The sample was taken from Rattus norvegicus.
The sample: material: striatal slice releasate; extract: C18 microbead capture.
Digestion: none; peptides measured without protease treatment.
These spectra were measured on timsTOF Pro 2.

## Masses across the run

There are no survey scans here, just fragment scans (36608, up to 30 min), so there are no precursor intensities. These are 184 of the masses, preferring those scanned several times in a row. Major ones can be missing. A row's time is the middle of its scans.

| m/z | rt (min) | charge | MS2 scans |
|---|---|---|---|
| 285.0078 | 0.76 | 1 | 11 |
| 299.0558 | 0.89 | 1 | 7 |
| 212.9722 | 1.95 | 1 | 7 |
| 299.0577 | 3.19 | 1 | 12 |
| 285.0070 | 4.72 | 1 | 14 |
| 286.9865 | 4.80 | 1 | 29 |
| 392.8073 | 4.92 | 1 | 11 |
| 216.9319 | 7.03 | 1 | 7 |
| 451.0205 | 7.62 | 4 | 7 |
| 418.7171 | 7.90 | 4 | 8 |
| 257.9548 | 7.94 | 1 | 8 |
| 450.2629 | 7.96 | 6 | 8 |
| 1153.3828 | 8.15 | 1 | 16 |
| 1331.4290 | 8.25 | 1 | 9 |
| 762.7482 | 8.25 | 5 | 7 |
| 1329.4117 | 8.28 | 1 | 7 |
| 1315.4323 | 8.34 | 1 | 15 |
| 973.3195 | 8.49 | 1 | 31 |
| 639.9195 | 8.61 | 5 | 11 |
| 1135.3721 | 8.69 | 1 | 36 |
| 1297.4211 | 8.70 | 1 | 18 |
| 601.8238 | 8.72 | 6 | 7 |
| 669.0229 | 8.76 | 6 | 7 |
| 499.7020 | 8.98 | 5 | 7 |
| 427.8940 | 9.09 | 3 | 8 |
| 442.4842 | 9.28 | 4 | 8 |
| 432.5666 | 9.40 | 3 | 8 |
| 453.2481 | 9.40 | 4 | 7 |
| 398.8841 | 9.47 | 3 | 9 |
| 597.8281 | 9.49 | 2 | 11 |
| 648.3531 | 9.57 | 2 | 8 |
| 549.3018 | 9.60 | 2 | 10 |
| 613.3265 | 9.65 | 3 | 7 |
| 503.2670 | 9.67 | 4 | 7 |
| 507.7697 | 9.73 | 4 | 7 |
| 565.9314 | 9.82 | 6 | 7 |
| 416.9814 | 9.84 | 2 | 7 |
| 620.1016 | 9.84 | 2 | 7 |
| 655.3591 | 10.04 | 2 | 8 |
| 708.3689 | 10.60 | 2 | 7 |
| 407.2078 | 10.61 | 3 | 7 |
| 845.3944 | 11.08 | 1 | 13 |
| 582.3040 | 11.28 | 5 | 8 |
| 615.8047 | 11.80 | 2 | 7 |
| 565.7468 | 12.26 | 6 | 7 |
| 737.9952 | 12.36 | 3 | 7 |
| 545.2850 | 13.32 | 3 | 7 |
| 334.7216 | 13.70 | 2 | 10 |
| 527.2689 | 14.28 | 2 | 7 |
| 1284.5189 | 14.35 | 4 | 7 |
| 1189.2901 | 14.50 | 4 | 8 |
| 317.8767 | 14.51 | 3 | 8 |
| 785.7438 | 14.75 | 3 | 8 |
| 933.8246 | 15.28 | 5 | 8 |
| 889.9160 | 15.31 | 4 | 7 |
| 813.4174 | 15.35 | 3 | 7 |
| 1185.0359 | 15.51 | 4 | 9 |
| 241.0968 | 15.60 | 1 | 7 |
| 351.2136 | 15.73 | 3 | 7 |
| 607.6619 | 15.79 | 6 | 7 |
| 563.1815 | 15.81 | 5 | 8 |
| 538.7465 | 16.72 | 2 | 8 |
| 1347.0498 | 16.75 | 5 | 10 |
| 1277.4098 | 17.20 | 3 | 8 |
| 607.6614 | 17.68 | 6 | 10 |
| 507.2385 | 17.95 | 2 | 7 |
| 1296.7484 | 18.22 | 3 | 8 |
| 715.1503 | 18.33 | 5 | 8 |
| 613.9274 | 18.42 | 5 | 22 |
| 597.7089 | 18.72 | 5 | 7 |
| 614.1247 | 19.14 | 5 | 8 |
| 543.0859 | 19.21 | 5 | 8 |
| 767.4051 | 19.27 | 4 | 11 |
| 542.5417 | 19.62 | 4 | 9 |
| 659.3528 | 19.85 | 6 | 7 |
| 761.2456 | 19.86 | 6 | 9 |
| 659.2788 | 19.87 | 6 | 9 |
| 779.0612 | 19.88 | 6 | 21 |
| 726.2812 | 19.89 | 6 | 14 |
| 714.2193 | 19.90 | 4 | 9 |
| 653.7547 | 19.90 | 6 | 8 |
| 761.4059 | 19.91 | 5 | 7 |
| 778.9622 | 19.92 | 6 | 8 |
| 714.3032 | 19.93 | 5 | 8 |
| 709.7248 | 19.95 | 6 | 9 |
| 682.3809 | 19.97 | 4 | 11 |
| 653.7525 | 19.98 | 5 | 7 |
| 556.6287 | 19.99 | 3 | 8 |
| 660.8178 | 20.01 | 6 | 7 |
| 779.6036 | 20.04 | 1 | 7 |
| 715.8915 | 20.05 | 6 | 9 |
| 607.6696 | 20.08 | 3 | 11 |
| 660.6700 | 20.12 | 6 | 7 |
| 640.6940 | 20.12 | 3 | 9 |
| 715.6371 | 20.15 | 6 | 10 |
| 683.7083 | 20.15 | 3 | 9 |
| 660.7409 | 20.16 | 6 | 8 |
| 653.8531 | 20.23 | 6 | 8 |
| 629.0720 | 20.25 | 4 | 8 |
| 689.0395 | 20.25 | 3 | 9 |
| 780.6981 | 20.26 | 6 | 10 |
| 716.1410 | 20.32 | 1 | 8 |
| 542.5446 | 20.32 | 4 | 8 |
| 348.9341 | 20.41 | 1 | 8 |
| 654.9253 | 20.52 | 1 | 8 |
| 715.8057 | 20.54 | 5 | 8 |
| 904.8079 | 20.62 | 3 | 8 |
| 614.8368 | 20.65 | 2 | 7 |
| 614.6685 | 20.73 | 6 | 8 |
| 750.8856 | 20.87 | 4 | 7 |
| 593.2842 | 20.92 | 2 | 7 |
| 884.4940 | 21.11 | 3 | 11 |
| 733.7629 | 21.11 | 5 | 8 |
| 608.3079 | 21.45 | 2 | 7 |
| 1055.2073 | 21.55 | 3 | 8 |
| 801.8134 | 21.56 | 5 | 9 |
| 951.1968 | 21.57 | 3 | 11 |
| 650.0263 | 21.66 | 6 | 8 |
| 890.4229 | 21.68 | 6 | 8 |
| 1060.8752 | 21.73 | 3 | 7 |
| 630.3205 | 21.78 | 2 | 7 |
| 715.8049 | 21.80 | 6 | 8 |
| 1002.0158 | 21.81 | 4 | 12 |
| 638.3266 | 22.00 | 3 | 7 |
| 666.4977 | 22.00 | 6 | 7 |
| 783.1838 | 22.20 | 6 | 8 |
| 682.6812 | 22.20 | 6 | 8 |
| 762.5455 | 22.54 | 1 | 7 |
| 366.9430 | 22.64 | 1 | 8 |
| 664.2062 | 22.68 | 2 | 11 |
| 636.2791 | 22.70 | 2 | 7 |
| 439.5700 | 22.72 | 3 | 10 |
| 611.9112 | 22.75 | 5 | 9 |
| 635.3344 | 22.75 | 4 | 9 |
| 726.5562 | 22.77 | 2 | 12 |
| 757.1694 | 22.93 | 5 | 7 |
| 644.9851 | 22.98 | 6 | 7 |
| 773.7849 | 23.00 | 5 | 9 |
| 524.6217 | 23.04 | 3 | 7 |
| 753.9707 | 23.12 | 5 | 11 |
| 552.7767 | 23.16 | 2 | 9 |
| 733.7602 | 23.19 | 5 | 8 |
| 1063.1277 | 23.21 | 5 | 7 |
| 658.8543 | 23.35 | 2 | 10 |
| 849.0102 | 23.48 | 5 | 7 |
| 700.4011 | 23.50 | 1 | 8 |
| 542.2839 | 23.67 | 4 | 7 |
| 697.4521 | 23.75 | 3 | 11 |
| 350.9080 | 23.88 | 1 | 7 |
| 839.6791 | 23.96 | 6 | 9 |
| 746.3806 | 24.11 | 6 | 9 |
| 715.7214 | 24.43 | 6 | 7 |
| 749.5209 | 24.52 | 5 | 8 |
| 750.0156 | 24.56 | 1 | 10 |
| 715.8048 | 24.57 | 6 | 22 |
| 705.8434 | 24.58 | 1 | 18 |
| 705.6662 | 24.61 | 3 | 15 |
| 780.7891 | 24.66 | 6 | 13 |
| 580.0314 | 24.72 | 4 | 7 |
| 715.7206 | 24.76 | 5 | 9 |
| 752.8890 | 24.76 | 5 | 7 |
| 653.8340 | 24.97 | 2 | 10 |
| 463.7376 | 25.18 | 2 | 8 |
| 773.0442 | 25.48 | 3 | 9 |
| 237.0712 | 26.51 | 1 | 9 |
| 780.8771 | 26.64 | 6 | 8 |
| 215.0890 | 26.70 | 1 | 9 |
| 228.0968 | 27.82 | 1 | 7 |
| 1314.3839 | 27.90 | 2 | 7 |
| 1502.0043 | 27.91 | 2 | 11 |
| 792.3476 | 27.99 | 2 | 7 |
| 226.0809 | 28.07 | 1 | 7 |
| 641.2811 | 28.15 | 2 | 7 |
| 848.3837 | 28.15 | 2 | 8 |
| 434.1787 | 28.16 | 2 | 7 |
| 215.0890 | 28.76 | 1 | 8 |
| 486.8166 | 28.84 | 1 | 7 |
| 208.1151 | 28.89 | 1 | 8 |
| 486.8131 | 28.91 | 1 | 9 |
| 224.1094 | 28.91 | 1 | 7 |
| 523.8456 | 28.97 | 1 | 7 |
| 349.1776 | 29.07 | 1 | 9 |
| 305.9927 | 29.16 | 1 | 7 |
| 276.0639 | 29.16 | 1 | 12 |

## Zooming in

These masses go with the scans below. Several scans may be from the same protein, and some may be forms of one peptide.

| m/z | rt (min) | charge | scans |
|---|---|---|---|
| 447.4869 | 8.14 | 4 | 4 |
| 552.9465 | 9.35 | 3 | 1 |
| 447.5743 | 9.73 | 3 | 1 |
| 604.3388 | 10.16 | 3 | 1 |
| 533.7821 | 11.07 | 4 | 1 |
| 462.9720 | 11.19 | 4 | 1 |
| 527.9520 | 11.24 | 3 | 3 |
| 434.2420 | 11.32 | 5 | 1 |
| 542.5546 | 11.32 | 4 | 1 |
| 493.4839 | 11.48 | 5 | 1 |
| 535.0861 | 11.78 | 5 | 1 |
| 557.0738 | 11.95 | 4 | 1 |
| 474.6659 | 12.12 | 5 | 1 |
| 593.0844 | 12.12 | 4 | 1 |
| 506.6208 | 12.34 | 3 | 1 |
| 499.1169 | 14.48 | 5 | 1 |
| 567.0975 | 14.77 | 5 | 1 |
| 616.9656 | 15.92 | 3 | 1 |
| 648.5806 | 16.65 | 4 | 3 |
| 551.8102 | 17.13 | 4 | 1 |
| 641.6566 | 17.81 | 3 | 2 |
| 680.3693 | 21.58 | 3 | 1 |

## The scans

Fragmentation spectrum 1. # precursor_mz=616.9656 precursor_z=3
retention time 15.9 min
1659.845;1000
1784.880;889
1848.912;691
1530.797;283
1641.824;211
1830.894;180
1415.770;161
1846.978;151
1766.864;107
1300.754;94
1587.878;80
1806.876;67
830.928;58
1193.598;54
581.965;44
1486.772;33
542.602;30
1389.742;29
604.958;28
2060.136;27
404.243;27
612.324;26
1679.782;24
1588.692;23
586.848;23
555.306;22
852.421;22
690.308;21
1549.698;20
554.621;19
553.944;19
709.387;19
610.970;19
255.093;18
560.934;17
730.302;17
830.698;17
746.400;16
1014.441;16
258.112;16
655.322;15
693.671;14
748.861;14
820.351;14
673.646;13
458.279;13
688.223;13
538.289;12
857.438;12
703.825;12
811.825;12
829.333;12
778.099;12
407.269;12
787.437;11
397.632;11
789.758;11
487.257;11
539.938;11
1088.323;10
Possible identities:
1. (+42.01)-M(+15.99)EDDQELERKISGLK (confidence 0.90)
Marked peaks: b2-CH4SO (255.093), y4 (404.243), y14^3+ (553.944), y10^2+ (586.848), p-H2O^3+ (610.970), y11 (1300.754), y12 (1415.770), y13 (1530.797), y14-H2O (1641.824), y14 (1659.845)

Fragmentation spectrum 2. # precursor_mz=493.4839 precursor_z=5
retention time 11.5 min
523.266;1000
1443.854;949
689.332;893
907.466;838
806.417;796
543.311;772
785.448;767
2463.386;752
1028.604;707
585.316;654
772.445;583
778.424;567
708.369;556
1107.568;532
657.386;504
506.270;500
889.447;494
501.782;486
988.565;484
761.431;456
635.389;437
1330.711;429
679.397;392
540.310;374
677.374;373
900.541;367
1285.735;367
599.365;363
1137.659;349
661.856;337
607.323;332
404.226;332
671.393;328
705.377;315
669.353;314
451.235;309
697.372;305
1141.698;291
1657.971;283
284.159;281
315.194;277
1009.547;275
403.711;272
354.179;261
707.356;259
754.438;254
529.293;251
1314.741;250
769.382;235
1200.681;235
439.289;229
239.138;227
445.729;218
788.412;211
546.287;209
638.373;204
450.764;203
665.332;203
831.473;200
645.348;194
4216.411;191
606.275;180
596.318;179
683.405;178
Possible identities:
1. THRQPSVTISSKIQKTKVEAPK (confidence 0.99)
Marked peaks: int. PSV (284.159), y3 (315.194), b6^2+ (354.179), b7^2+ (403.711), b8-NH3^2+ (445.729), y8^2+ (450.764), b9-H2O^2+ (501.782), b4 (523.266), y5 (543.311), int. PSVTIS (585.316), y11^2+ (635.389), b12^2+ (661.856), y6 (671.393), b6-H2O (689.332), b6 (707.356), y7-H2O (754.438), y7 (772.445), a7 (778.424), b7-H2O (788.412), b7 (806.417), b8-H2O (889.447), y8 (900.541), b8 (907.466), y9 (1028.604), b10 (1107.568), y10 (1141.698), y13 (1443.854), y15 (1657.971), p (2463.386)

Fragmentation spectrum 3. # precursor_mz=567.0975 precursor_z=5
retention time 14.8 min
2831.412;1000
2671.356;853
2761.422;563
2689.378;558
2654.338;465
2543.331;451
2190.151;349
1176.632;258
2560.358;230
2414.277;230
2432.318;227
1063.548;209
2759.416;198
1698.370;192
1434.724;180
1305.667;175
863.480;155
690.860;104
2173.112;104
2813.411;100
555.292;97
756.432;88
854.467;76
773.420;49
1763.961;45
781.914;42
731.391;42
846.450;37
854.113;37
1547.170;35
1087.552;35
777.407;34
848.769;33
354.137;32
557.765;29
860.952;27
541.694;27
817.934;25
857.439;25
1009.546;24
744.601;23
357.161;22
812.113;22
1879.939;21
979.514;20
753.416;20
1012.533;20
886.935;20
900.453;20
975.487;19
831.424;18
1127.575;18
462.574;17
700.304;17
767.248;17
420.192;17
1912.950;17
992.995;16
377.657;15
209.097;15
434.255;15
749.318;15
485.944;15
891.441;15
Possible identities:
1. AAEQNKEAIRSAKEEIAEYRRQLQ (confidence 0.99)
Marked peaks: b13-NH3^2+ (690.860), y19^3+ (773.420), y12^2+ (781.914), y6-NH3 (846.450), y21^3+ (854.113), y14^2+ (860.952), y6 (863.480), y7-NH3 (975.487), y8 (1063.548), y9 (1176.632), y10 (1305.667), y11 (1434.724), y18-NH3 (2173.112), y18 (2190.151), y20-H2O (2414.277), y20 (2432.318), y21-NH3 (2543.331), y21 (2560.358), y22-H2O (2671.356), y22 (2689.378)

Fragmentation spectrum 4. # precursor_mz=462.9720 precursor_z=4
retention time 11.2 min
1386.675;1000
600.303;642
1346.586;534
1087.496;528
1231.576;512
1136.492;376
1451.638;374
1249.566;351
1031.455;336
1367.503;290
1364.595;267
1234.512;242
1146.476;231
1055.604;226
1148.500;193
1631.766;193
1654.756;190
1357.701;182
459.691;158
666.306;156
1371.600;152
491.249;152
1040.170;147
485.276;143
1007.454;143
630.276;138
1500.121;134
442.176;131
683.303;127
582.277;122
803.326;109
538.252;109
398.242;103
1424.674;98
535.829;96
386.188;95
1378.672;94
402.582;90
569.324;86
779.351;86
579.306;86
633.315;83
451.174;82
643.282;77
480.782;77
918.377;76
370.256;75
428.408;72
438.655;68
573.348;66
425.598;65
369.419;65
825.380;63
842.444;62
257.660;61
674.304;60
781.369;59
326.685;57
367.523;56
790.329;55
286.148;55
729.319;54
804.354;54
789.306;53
Possible identities:
1. RQLSDIEERHNHDLS (confidence 0.75)
Marked peaks: a3 (370.256), b3 (398.242), b4 (485.276), b5-H2O (582.277), b5 (600.303), y11-NH3^2+ (674.304), b7-NH3 (825.380), b7 (842.444), y8 (1007.454), y9 (1136.492), y10-H2O (1231.576), y10 (1249.566), y11-H2O (1346.586), y11 (1364.595), b11 (1378.672), y12 (1451.638)

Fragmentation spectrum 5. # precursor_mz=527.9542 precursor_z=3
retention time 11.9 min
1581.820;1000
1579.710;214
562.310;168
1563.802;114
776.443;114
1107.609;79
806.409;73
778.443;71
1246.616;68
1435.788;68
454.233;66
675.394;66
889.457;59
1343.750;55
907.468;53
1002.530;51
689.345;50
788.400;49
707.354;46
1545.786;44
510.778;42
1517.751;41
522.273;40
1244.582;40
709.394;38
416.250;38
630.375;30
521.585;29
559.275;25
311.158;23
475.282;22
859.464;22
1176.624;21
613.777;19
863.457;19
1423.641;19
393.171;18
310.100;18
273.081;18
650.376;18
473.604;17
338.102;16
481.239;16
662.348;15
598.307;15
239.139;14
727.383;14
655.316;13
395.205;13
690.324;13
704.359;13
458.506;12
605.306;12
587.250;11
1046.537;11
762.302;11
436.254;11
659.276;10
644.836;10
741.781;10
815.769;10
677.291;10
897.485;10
Relative to scan 2, this peptide measures about 881.54 Da lighter. The peaks in common include scan 2's b6, b7 and b8. Moved by the same mass: that scan's y13 to 562.310 (y5 here), y15 to 776.443 (y7 here).
Possible identities:
1. THRQPSVTISSKIQ (confidence 0.99)
Marked peaks: b3 (395.205), int. ISSK (416.250), b8^2+ (454.233), y4 (475.282), b9^2+ (510.778), p-NH3^3+ (522.273), y5 (562.310), y6 (675.394), b6-H2O (689.345), b6-NH3 (690.324), b6 (707.354), b13-H2O^2+ (709.394), y7 (776.443), b7-H2O (788.400), b7 (806.409), b8-H2O (889.457), b8 (907.468), b9-H2O (1002.530), b11-H2O (1176.624), y12 (1343.750), b13 (1435.788)

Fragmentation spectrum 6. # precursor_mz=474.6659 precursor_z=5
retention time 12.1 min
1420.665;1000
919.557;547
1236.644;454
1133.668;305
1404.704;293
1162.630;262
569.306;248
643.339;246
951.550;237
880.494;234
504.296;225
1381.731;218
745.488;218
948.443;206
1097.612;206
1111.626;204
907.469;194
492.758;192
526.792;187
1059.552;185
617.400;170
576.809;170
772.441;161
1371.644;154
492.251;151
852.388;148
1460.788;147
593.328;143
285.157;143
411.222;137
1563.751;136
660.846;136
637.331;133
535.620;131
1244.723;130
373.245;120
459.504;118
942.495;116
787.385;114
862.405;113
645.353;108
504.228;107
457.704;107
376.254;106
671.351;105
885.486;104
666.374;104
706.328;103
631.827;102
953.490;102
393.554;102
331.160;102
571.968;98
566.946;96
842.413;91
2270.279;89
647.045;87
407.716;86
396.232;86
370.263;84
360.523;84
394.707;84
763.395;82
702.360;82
Possible identities:
1. GPLYTHRQPSVTISSKIQKTK (confidence 0.90)
Marked peaks: y6^2+ (373.245), y3 (376.254), y4 (504.296), b10^2+ (569.306), y5 (617.400), y17^3+ (647.045), b12-NH3^2+ (660.846), y6 (745.488), y8 (919.557), b8 (953.490), y10 (1133.668), b11 (1236.644)

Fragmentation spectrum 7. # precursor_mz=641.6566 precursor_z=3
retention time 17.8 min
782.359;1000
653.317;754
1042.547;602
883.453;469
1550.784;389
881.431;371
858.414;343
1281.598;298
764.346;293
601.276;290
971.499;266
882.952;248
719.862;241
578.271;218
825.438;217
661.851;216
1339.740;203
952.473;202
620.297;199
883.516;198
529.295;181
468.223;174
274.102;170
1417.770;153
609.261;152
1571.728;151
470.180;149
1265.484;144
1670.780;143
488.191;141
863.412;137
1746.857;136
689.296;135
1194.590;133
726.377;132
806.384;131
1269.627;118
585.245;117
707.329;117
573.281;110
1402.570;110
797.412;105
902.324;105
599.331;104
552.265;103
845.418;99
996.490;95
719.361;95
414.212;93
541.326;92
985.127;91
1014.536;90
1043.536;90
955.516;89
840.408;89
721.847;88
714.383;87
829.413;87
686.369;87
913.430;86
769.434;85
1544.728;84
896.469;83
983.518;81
Possible identities:
1. SADVDIKELAVETKNFSG (confidence 0.99)
Marked peaks: b3 (274.102), y9-NH3^2+ (468.223), b5-H2O (470.180), b5 (488.191), y5 (552.265), a6 (573.281), b6 (601.276), y6 (653.317), y12^2+ (661.851), b13^2+ (686.369), y7-H2O (764.346), y7 (782.359), y15^2+ (825.438), b8-H2O (840.408), b8 (858.414), y8-H2O (863.412), y8 (881.431), y16^2+ (882.952), y16^2+ iso1 (883.453), y9 (952.473), b9 (971.499), a10 (1014.536), b10 (1042.547), b10 iso1 (1043.536), y11 (1194.590), y13-H2O (1417.770), y14 (1550.784), y16-H2O (1746.857)

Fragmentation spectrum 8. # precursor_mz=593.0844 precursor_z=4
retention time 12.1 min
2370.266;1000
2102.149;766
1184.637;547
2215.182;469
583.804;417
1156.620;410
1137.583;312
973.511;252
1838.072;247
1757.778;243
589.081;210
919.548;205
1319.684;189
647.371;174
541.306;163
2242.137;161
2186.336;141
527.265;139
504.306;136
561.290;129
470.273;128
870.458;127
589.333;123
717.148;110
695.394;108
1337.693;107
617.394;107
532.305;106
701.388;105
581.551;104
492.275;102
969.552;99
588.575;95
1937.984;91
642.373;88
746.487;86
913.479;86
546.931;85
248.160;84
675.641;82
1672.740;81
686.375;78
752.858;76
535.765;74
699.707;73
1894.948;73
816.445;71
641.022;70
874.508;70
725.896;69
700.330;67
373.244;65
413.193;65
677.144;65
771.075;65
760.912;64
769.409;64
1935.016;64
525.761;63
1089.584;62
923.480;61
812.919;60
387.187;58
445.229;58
Same neutral mass as scan 6, in a different charge state and at about the same time. The peaks in common include that scan's y4, y5, y6^2+ and y8.
Possible identities:
1. GPLYTHRQPSVTISSKIQKTK (confidence 0.99)
Marked peaks: y2 (248.160), y6^2+ (373.244), y4 (504.306), b9^2+ (525.761), p-H2O^4+ (588.575), y5 (617.394), y18^3+ (701.388), b13^2+ (725.896), b14-NH3^2+ (760.912), b14^2+ (769.409), b15^2+ (812.919), y8 (919.548), b10 (1137.583), y20^2+ (1156.620), b12-H2O (1319.684), b12 (1337.693), y16 (1838.072), y18 (2102.149), y19 (2215.182)

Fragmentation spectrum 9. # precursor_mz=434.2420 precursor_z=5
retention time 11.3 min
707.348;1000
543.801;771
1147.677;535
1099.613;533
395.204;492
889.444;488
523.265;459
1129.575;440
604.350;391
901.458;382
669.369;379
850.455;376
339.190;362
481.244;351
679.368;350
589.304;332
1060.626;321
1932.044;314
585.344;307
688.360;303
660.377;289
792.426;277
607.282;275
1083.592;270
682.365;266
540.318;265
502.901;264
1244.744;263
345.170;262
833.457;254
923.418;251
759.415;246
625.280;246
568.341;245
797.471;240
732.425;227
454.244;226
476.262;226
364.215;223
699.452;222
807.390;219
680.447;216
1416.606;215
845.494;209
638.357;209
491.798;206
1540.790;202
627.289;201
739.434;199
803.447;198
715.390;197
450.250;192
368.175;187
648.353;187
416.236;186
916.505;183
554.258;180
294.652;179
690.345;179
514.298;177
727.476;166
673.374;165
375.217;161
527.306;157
Compared with scan 2, the neutral mass is about 296.21 Da lighter. Recurring here: that scan's b4 and b6. Moved by the same mass: that scan's y10 to 845.494 (y7 here).
Possible identities:
1. THRQPSVTISSKIQKTKVE (confidence 0.99)
Marked peaks: b6-H2O^2+ (345.170), y3 (375.217), b3 (395.204), b8^2+ (454.244), y4 (476.262), b4 (523.265), b11-NH3^2+ (589.304), y5 (604.350), b6-NH3 (690.345), b6 (707.348), y6-NH3 (715.390), y6 (732.425), y7 (845.494), b8-H2O (889.444), y9 (1060.626), y10 (1147.677)

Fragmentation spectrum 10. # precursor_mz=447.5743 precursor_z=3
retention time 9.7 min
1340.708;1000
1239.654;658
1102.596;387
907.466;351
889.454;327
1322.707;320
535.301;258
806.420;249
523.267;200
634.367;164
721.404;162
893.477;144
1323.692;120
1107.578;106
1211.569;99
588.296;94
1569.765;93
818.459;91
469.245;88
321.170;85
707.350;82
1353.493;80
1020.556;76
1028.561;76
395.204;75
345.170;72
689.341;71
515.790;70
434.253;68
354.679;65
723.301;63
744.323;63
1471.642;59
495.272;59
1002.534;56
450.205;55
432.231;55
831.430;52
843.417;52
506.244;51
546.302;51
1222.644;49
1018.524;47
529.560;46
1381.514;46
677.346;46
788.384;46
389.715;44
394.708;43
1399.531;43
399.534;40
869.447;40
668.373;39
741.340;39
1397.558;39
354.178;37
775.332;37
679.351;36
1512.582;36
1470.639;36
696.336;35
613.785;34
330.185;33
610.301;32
Relative to scan 5, the neutral mass is about 241.14 Da lighter. Shared peaks include scan 5's b3, b6, b7 and b8. Moved by the same mass: scan 5's y5 to 321.170 (y3 here), y6 to 434.253 (y4 here), y7 to 535.301 (y5 here), y12 to 1102.596 (y10 here).
Possible identities:
1. THRQPSVTISSK (confidence 0.99)
Marked peaks: y3 (321.170), b6-H2O^2+ (345.170), b6^2+ (354.178), b7-H2O^2+ (394.708), b3 (395.204), y4 (434.253), int. RQPS (469.245), a4 (495.272), b4-NH3 (506.244), b4 (523.267), y5 (535.301), y6 (634.367), a6 (679.351), b6-H2O (689.341), b6 (707.350), y7 (721.404), b7-H2O (788.384), b7 (806.420), y8 (818.459), b8-H2O (889.454), b8 (907.466), b9-H2O (1002.534), b9 (1020.556), y10 (1102.596), b10 (1107.578), y11-NH3 (1222.644), y11 (1239.654), p (1340.708)

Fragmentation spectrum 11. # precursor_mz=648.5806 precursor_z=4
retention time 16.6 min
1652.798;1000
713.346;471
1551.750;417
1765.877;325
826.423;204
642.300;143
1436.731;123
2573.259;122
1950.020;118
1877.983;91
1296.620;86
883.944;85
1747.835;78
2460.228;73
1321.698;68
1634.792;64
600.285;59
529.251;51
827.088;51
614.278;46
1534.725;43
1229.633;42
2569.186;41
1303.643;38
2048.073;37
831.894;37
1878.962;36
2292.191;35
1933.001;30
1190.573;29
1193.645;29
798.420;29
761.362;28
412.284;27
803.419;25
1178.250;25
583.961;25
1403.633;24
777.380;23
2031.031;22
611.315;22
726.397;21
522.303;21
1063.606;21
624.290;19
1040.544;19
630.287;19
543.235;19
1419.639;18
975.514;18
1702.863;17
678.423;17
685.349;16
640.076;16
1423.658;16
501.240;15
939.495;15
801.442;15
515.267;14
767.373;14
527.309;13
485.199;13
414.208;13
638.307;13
Possible identities:
1. (+42.01)-AADDKVAILTDDEEEQKRKYVL (confidence 0.99)
Marked peaks: int. KVAI (412.284), b5 (543.235), b6-H2O (624.290), b6 (642.300), y5 (678.423), a7 (685.349), b7 (713.346), y18^3+ (726.397), y12-H2O^2+ (767.373), a8 (798.420), b8 (826.423), b9 (939.495), y16^2+ (975.514), b10 (1040.544), y8 (1063.606), y10 (1321.698), y11 (1436.731), y12-NH3 (1534.725), y12 (1551.750), y13-H2O (1634.792), y13 (1652.798), y14-H2O (1747.835), y14 (1765.877), y15 (1878.962), y16-NH3 (1933.001), y16 (1950.020), y17-H2O (2031.031), y19 (2292.191), b21 (2460.228)

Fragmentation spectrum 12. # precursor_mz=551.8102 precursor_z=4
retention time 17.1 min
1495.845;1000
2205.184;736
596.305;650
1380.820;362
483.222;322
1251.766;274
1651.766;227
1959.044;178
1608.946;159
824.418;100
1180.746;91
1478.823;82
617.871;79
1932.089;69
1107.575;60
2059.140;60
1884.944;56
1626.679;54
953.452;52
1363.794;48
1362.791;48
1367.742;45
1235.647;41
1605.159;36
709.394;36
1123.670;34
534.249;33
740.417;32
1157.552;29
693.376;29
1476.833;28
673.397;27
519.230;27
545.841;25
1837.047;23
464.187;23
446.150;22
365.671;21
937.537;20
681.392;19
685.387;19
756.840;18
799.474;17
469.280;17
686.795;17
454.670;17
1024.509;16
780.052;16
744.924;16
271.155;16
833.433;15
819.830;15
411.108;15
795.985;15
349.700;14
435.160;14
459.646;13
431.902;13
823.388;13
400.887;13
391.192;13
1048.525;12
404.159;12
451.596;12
Possible identities:
1. NRPDLIDEALLRPGRLEVK (confidence 0.99)
Marked peaks: b2 (271.155), y8-NH3^2+ (469.280), b4 (483.222), b5 (596.305), y11-NH3^2+ (617.871), a6 (681.392), b6 (709.394), y14-H2O^2+ (795.985), b7 (824.418), y8-NH3 (937.537), b8 (953.452), b9 (1024.509), y10 (1180.746), y11 (1251.766), y12-H2O (1362.791), y12-NH3 (1363.794), y12 (1380.820), y13-NH3 (1478.823), y13 (1495.845), y14 (1608.946), y16 (1837.047), b17 (1959.044)

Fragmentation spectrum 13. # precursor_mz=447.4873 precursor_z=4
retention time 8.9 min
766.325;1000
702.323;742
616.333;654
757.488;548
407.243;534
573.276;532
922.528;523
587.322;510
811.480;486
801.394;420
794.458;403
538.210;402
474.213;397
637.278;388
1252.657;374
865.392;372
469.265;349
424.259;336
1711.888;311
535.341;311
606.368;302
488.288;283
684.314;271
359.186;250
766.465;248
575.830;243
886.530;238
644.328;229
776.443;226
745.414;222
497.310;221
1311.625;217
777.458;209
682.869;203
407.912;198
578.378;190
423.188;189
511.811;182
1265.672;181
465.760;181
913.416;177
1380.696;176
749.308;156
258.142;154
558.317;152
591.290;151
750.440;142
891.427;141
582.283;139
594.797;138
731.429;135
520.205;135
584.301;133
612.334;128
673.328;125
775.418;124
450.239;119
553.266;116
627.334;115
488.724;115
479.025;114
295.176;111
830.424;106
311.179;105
Possible identities:
1. RHIKASTKVEVDM(+15.99)EK (confidence 0.99)
Marked peaks: y2-H2O (258.142), b5-NH3^2+ (295.176), y3-CH4SO (359.186), b3 (407.243), y3 (423.188), y4-CH4SO (474.213), y8-NH3^2+ (488.724), y4-H2O (520.205), b4 (535.341), y4 (538.210), y5-CH4SO (573.276), b10^2+ (575.830), a5 (578.378), y10-H2O^2+ (582.283), y10^2+ (591.290), b5 (606.368), y5 (637.278), b12^2+ (682.869), y6-CH4SO (702.323), y6-NH3 (749.308), y6 (766.325), a7 (766.465), b7-H2O (776.443), b7-H2O iso1 (777.458), b7 (794.458), y7-CH4SO (801.394), y7 (865.392), b8 (922.528), y12 (1380.696)

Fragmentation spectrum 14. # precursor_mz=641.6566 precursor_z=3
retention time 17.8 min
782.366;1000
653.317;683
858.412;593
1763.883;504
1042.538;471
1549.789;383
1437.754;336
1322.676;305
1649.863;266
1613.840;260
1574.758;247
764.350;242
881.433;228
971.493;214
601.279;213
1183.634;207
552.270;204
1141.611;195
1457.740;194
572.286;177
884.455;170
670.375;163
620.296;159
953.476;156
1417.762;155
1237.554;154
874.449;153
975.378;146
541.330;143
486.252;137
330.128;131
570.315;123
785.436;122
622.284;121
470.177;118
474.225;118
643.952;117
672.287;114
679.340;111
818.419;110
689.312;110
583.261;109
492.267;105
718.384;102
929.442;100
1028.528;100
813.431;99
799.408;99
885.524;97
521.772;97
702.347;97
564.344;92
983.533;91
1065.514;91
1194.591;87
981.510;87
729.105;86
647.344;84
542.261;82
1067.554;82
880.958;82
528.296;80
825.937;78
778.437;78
Same precursor as scan 7 and at about the same time. Shared peaks include scan 7's b8, b9, b10, y5, y6, y7, y8 and y11.
Possible identities:
1. SADVDIKELAVETKNFSG (confidence 0.99)
Marked peaks: int. DVD (330.128), b5-H2O (470.177), b9^2+ (486.252), b10^2+ (521.772), y5 (552.270), b6-H2O (583.261), b6 (601.279), y6 (653.317), y13^2+ (718.384), y7-H2O (764.350), y7 (782.366), b8 (858.412), y16-NH3^2+ (874.449), b16^2+ (880.958), y8 (881.433), b9-H2O (953.476), b9 (971.493), b10 (1042.538), b11 (1141.611), y11 (1194.591), y12 (1322.676), y13-H2O (1417.762), b15 (1613.840), y15 (1649.863)

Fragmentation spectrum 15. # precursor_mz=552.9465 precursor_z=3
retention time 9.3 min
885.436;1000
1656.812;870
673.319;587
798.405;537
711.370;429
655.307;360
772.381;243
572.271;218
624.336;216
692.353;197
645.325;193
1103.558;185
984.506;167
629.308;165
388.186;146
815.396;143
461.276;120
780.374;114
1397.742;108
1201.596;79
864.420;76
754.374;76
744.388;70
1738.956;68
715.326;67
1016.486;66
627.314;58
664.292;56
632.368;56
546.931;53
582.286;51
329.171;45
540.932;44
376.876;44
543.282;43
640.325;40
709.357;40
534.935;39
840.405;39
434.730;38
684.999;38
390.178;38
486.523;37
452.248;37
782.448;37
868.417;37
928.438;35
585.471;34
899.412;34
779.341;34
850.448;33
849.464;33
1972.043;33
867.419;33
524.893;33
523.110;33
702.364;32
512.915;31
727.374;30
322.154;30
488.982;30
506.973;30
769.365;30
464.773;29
Possible identities:
1. SRGSPSTVSSSYKRSA (confidence 0.99)
Marked peaks: b4 (388.186), y4 (461.276), y10^2+ (543.282), p-H2O^3+ (546.931), b6 (572.271), y5 (624.336), a7 (645.325), b7-H2O (655.307), b7 (673.319), y6 (711.370), a8 (744.388), b8-H2O (754.374), b8 (772.381), y7-H2O (780.374), y7 (798.405), y8-H2O (867.419), y8-NH3 (868.417), y8 (885.436), b10-H2O (928.438), y9 (984.506), p (1656.812)

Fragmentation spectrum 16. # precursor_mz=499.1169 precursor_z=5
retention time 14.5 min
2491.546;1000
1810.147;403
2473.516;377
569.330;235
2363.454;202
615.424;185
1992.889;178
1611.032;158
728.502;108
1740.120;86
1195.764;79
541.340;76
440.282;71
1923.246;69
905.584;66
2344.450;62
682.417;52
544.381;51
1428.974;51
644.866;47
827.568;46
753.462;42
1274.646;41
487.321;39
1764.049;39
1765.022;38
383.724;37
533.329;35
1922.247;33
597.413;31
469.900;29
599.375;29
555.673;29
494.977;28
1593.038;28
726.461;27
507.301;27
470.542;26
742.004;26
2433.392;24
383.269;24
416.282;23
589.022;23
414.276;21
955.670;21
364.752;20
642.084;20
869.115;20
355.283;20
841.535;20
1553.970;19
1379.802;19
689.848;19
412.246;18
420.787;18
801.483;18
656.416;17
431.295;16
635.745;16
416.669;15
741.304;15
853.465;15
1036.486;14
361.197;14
Possible identities:
1. RLIGELAKEIRKEKVLAIRKK (confidence 0.99)
Marked peaks: a3 (355.283), y6^2+ (364.752), b3 (383.269), y3-NH3 (414.276), y3 (431.295), b4 (440.282), a5 (541.340), y4 (544.381), b14^3+ (555.673), b5 (569.330), y5 (615.424), b6 (682.417), y6 (728.502), b7 (753.462), y7 (827.568), y15^2+ (905.584), y8 (955.670), y10-NH3 (1195.764), y13-H2O (1593.038), y13 (1611.032), b15 (1764.049), y15 (1810.147), y16 (1923.246), p (2491.546)

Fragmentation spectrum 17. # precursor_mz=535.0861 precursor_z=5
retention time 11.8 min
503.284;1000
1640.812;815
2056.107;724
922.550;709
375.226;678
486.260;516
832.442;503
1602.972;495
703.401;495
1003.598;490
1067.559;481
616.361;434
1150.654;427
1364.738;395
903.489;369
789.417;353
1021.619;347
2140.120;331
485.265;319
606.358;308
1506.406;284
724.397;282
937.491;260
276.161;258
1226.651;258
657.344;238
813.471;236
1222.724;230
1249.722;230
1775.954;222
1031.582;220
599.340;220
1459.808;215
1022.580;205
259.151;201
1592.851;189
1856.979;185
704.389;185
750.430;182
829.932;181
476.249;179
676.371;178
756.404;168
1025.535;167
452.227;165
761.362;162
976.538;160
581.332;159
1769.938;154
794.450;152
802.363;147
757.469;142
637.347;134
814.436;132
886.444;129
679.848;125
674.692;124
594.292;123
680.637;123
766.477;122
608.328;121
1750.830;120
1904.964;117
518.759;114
Possible identities:
1. RHIKASTKVEVDM(+15.99)EKAESLQVTR (confidence 0.99)
Marked peaks: y2 (276.161), y3 (375.226), y8^2+ (452.227), y4-H2O (485.265), y4-NH3 (486.260), y4 (503.284), y5-NH3 (599.340), b5 (606.358), y5 (616.361), b6-NH3 (676.371), y6 (703.401), b13^2+ (756.404), y13^2+ (761.362), b7 (794.450), y7-H2O (814.436), y7 (832.442), y8-NH3 (886.444), y8 (903.489), b8 (922.550), b9-H2O (1003.598), b9 (1021.619), y9 (1031.582), b10 (1150.654), b11 (1249.722), b12 (1364.738), b14 (1640.812), b16-CH4SO (1775.954)

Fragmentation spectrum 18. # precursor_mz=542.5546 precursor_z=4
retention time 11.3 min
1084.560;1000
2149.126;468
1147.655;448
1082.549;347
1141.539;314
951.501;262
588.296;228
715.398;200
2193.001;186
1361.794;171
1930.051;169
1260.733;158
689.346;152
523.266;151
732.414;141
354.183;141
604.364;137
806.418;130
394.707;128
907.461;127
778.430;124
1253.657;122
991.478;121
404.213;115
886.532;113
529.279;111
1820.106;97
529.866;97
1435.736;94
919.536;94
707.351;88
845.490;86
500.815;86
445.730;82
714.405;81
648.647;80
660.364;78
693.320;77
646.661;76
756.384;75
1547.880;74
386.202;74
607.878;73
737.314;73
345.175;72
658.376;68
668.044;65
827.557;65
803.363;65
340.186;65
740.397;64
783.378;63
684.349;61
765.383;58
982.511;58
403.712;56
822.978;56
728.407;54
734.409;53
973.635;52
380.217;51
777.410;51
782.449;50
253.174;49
The same neutral mass as scan 9, at another charge and at about the same time. Recurring here: that scan's b4, b6, y5, y6, y7 and y10.
Possible identities:
1. THRQPSVTISSKIQKTKVE (confidence 0.99)
Marked peaks: b6-H2O^2+ (345.175), b6^2+ (354.183), b7-H2O^2+ (394.707), b7^2+ (403.712), b8-NH3^2+ (445.730), b4 (523.266), y5 (604.364), b6-H2O (689.346), b6 (707.351), y6-H2O (714.405), y6-NH3 (715.398), y6 (732.414), a7 (778.430), b7 (806.418), y15^2+ (822.978), y7 (845.490), b8 (907.461), y10 (1147.655), y11 (1260.733), y12 (1361.794), y14 (1547.880)

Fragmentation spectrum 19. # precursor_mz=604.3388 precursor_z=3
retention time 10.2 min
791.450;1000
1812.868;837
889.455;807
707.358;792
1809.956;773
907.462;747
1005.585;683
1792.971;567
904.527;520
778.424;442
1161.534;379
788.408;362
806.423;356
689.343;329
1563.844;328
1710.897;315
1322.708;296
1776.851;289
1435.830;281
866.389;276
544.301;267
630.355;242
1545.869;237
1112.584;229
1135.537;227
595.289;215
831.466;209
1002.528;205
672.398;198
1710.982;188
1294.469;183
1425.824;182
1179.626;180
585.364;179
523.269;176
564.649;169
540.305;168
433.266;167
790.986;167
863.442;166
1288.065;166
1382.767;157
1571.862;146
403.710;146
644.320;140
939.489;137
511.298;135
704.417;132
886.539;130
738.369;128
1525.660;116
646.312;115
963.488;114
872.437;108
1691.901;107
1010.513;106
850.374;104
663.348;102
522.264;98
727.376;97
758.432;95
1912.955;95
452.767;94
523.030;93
Compared with scan 5, this peptide measures about 229.15 Da heavier. The peaks in common include scan 5's b6, b7 and b8. Moved by the same mass: scan 5's y5 to 791.450 (y7 here), y6 to 904.527 (y8 here), y7 to 1005.585 (y9 here).
Possible identities:
1. THRQPSVTISSKIQKT (confidence 0.99)
Marked peaks: b7^2+ (403.710), y8^2+ (452.767), b4 (523.269), y10-NH3^2+ (544.301), b6-H2O (689.343), y6 (704.417), b6 (707.358), y14-NH3^2+ (778.424), b7-H2O (788.408), y7 (791.450), b7 (806.423), y8-H2O (886.539), b8-H2O (889.455), y8 (904.527), b8 (907.462), b9-H2O (1002.528), y9 (1005.585), b12 (1322.708), b13 (1435.830), b14-H2O (1545.869), b14 (1563.844), b15 (1691.901)

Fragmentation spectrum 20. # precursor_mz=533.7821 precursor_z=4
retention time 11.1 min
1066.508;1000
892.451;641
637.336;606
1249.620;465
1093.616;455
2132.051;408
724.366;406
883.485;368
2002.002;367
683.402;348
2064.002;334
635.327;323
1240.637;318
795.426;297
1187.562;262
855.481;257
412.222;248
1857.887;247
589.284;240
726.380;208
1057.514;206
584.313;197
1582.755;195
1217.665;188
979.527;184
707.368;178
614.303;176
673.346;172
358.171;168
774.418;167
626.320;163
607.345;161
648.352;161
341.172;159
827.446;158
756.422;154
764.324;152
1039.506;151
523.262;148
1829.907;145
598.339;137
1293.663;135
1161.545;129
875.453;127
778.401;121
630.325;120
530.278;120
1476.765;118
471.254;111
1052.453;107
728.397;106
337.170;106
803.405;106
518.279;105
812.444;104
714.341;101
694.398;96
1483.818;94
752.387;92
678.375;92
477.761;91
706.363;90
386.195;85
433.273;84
Possible identities:
1. AEEKSKPIPIM(+15.99)PASPQKGHA (confidence 0.90)
Marked peaks: b6^2+ (337.170), int. PIM(+15.99) (358.171), y4 (412.222), int. IPIM(+15.99) (471.254), y5-NH3 (523.262), y6 (637.336), b6 (673.346), y7-H2O (706.363), y7 (724.366), b7-H2O (752.387), y8-NH3 (778.401), y8 (795.426), a8 (855.481), y9-NH3 (875.453), b8 (883.485), y9 (892.451), y10 (1039.506), b10 (1093.616), b11 (1240.637), y12 (1249.620)

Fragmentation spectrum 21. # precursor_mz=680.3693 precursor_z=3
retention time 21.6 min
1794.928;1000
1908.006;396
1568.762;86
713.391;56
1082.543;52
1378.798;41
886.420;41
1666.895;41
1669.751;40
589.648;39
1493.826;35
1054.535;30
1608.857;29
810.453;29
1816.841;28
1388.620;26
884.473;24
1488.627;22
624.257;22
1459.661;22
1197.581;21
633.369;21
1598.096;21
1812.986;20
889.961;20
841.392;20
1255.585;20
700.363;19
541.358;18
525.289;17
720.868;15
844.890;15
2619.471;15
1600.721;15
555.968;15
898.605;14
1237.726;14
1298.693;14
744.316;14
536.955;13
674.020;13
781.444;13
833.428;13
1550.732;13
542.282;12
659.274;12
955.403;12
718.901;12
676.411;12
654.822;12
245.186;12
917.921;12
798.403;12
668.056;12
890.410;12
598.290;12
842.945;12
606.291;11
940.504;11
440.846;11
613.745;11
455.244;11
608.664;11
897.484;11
Possible identities:
1. IIKWGDPVTRVLDDGELL (confidence 0.99)
Marked peaks: y2 (245.186), b8^2+ (455.244), b4 (541.358), b11^2+ (633.369), b6 (713.391), b7 (810.453), b15^2+ (833.428), y15^2+ (842.945), b12 (1378.798), b13 (1493.826), b14 (1608.857), y15-H2O (1666.895), b16 (1794.928), y16 (1812.986), b17 (1908.006)

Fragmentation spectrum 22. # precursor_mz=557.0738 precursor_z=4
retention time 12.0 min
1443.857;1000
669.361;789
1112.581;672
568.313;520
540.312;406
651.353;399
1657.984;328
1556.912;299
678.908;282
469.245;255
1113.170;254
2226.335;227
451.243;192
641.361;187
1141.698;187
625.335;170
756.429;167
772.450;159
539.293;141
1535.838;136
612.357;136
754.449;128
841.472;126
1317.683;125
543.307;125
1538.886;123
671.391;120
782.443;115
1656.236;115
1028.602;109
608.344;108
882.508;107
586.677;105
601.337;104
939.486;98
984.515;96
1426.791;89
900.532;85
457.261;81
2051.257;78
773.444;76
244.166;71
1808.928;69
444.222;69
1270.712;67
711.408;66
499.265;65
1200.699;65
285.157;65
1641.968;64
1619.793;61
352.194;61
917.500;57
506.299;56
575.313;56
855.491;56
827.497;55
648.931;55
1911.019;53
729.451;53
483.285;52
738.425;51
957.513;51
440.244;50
Against scan 2, the neutral mass is about 238.12 Da lighter. The peaks in common include that scan's y5, y6, y7, y8, y9, y10, y13 and y15. Moved by the same mass: that scan's b4 to 285.157 (b2 here), b6 to 469.245 (b4 here), b7 to 568.313 (b5 here), b8 to 669.361 (b6 here).
Possible identities:
1. RQPSVTISSKIQKTKVEAPK (confidence 0.99)
Marked peaks: y2 (244.166), b2 (285.157), b4-H2O (451.243), b4 (469.245), y9-NH3^2+ (506.299), a5 (540.312), y5 (543.307), b5 (568.313), a6 (641.361), b6-H2O (651.353), b6 (669.361), y6 (671.391), y12^2+ (678.908), y7-H2O (754.449), y7 (772.450), y7 iso1 (773.444), b7 (782.443), y8-H2O (882.508), y8 (900.532), b9-NH3 (939.486), y9 (1028.602), y10 (1141.698), y13-NH3 (1426.791), y13 (1443.857), y14-H2O (1538.886), y14 (1556.912), y15 (1657.984)

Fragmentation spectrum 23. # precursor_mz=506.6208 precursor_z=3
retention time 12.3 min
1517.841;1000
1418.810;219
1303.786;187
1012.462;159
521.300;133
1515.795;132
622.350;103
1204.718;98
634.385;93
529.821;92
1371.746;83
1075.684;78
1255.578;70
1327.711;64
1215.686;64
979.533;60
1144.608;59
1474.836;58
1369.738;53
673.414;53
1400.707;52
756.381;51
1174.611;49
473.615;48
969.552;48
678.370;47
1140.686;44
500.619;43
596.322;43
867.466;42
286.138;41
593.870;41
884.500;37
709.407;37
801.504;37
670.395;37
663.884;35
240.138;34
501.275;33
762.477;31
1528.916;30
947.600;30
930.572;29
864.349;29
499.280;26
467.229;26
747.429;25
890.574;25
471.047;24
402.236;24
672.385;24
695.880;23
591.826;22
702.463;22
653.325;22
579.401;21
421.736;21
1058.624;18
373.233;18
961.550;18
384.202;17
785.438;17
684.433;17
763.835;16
Possible identities:
1. (+42.01)-GDVEKGKKIFVQK (confidence 0.99)
Marked peaks: b5^2+ (286.138), y6-NH3^2+ (373.233), y12^3+ (473.615), b9^2+ (499.280), p-H2O^3+ (500.619), y4 (521.300), y9-NH3^2+ (529.821), y10-H2O^2+ (593.870), b11^2+ (622.350), y5 (634.385), b7 (756.381), y6 (762.477), y7 (890.574), y8-NH3 (930.572), y8 (947.600), b9-H2O (979.533), y9 (1075.684), b10 (1144.608), y10 (1204.718), y11 (1303.786), b12 (1371.746), y12 (1418.810), p (1517.841)

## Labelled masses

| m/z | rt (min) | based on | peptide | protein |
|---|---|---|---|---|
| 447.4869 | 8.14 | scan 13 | RHIKASTKVEVDM(+15.99)EK | Nsf |
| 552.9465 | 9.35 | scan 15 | SRGSPSTVSSSYKRSA | Nefm |
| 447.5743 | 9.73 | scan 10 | THRQPSVTISSK | Nefm |
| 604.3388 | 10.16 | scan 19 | THRQPSVTISSKIQKT | Nefm |
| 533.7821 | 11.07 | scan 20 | AEEKSKPIPIM(+15.99)PASPQKGHA | Dnm1l |
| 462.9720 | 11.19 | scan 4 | RQLSDIEERHNHDLS (uncertain) | Nefm, if the peptide is right |
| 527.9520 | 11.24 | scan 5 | THRQPSVTISSKIQ | Nefm |
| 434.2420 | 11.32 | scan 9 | THRQPSVTISSKIQKTKVE | Nefm |
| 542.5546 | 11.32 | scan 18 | THRQPSVTISSKIQKTKVE | Nefm |
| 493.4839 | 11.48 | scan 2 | THRQPSVTISSKIQKTKVEAPK | Nefm |
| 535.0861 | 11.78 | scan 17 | RHIKASTKVEVDM(+15.99)EKAESLQVTR | Nsf |
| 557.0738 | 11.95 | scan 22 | RQPSVTISSKIQKTKVEAPK | Nefm |
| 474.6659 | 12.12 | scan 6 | GPLYTHRQPSVTISSKIQKTK | Nefm |
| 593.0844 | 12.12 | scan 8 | GPLYTHRQPSVTISSKIQKTK | Nefm |
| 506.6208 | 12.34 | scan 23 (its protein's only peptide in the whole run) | (+42.01)-GDVEKGKKIFVQK | Cycs (rests on one peptide) |
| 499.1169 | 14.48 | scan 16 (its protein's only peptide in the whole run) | RLIGELAKEIRKEKVLAIRKK | S100a13 (rests on one peptide) |
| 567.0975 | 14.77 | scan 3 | AAEQNKEAIRSAKEEIAEYRRQLQ | Nefm |
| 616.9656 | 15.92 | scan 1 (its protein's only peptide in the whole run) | (+42.01)-M(+15.99)EDDQELERKISGLK | Polr1d (rests on one peptide) |
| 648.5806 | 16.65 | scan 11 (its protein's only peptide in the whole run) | (+42.01)-AADDKVAILTDDEEEQKRKYVL | Mfsd6 (rests on one peptide) |
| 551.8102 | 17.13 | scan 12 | NRPDLIDEALLRPGRLEVK | Nsf |
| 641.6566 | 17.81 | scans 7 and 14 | SADVDIKELAVETKNFSG | Nsf |
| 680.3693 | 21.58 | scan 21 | IIKWGDPVTRVLDDGELL | Nsf |

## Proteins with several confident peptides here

- Scans 2, 3, 5, 6, 8, 9, 10, 15, 18, 19 and 22: 9 peptides of Neurofilament medium polypeptide (Nefm, P12839). These scans cover residues 42-57, 301-324 and 420-445 of its 846 residues. Scan 4 may belong here too.
- Scans 7, 12, 13, 14, 17 and 21: 5 peptides of Vesicle-fusing ATPase (Nsf, Q9QUL6). These scans cover residues 374-392, 421-438, 455-477 and 507-524 of its 744 residues.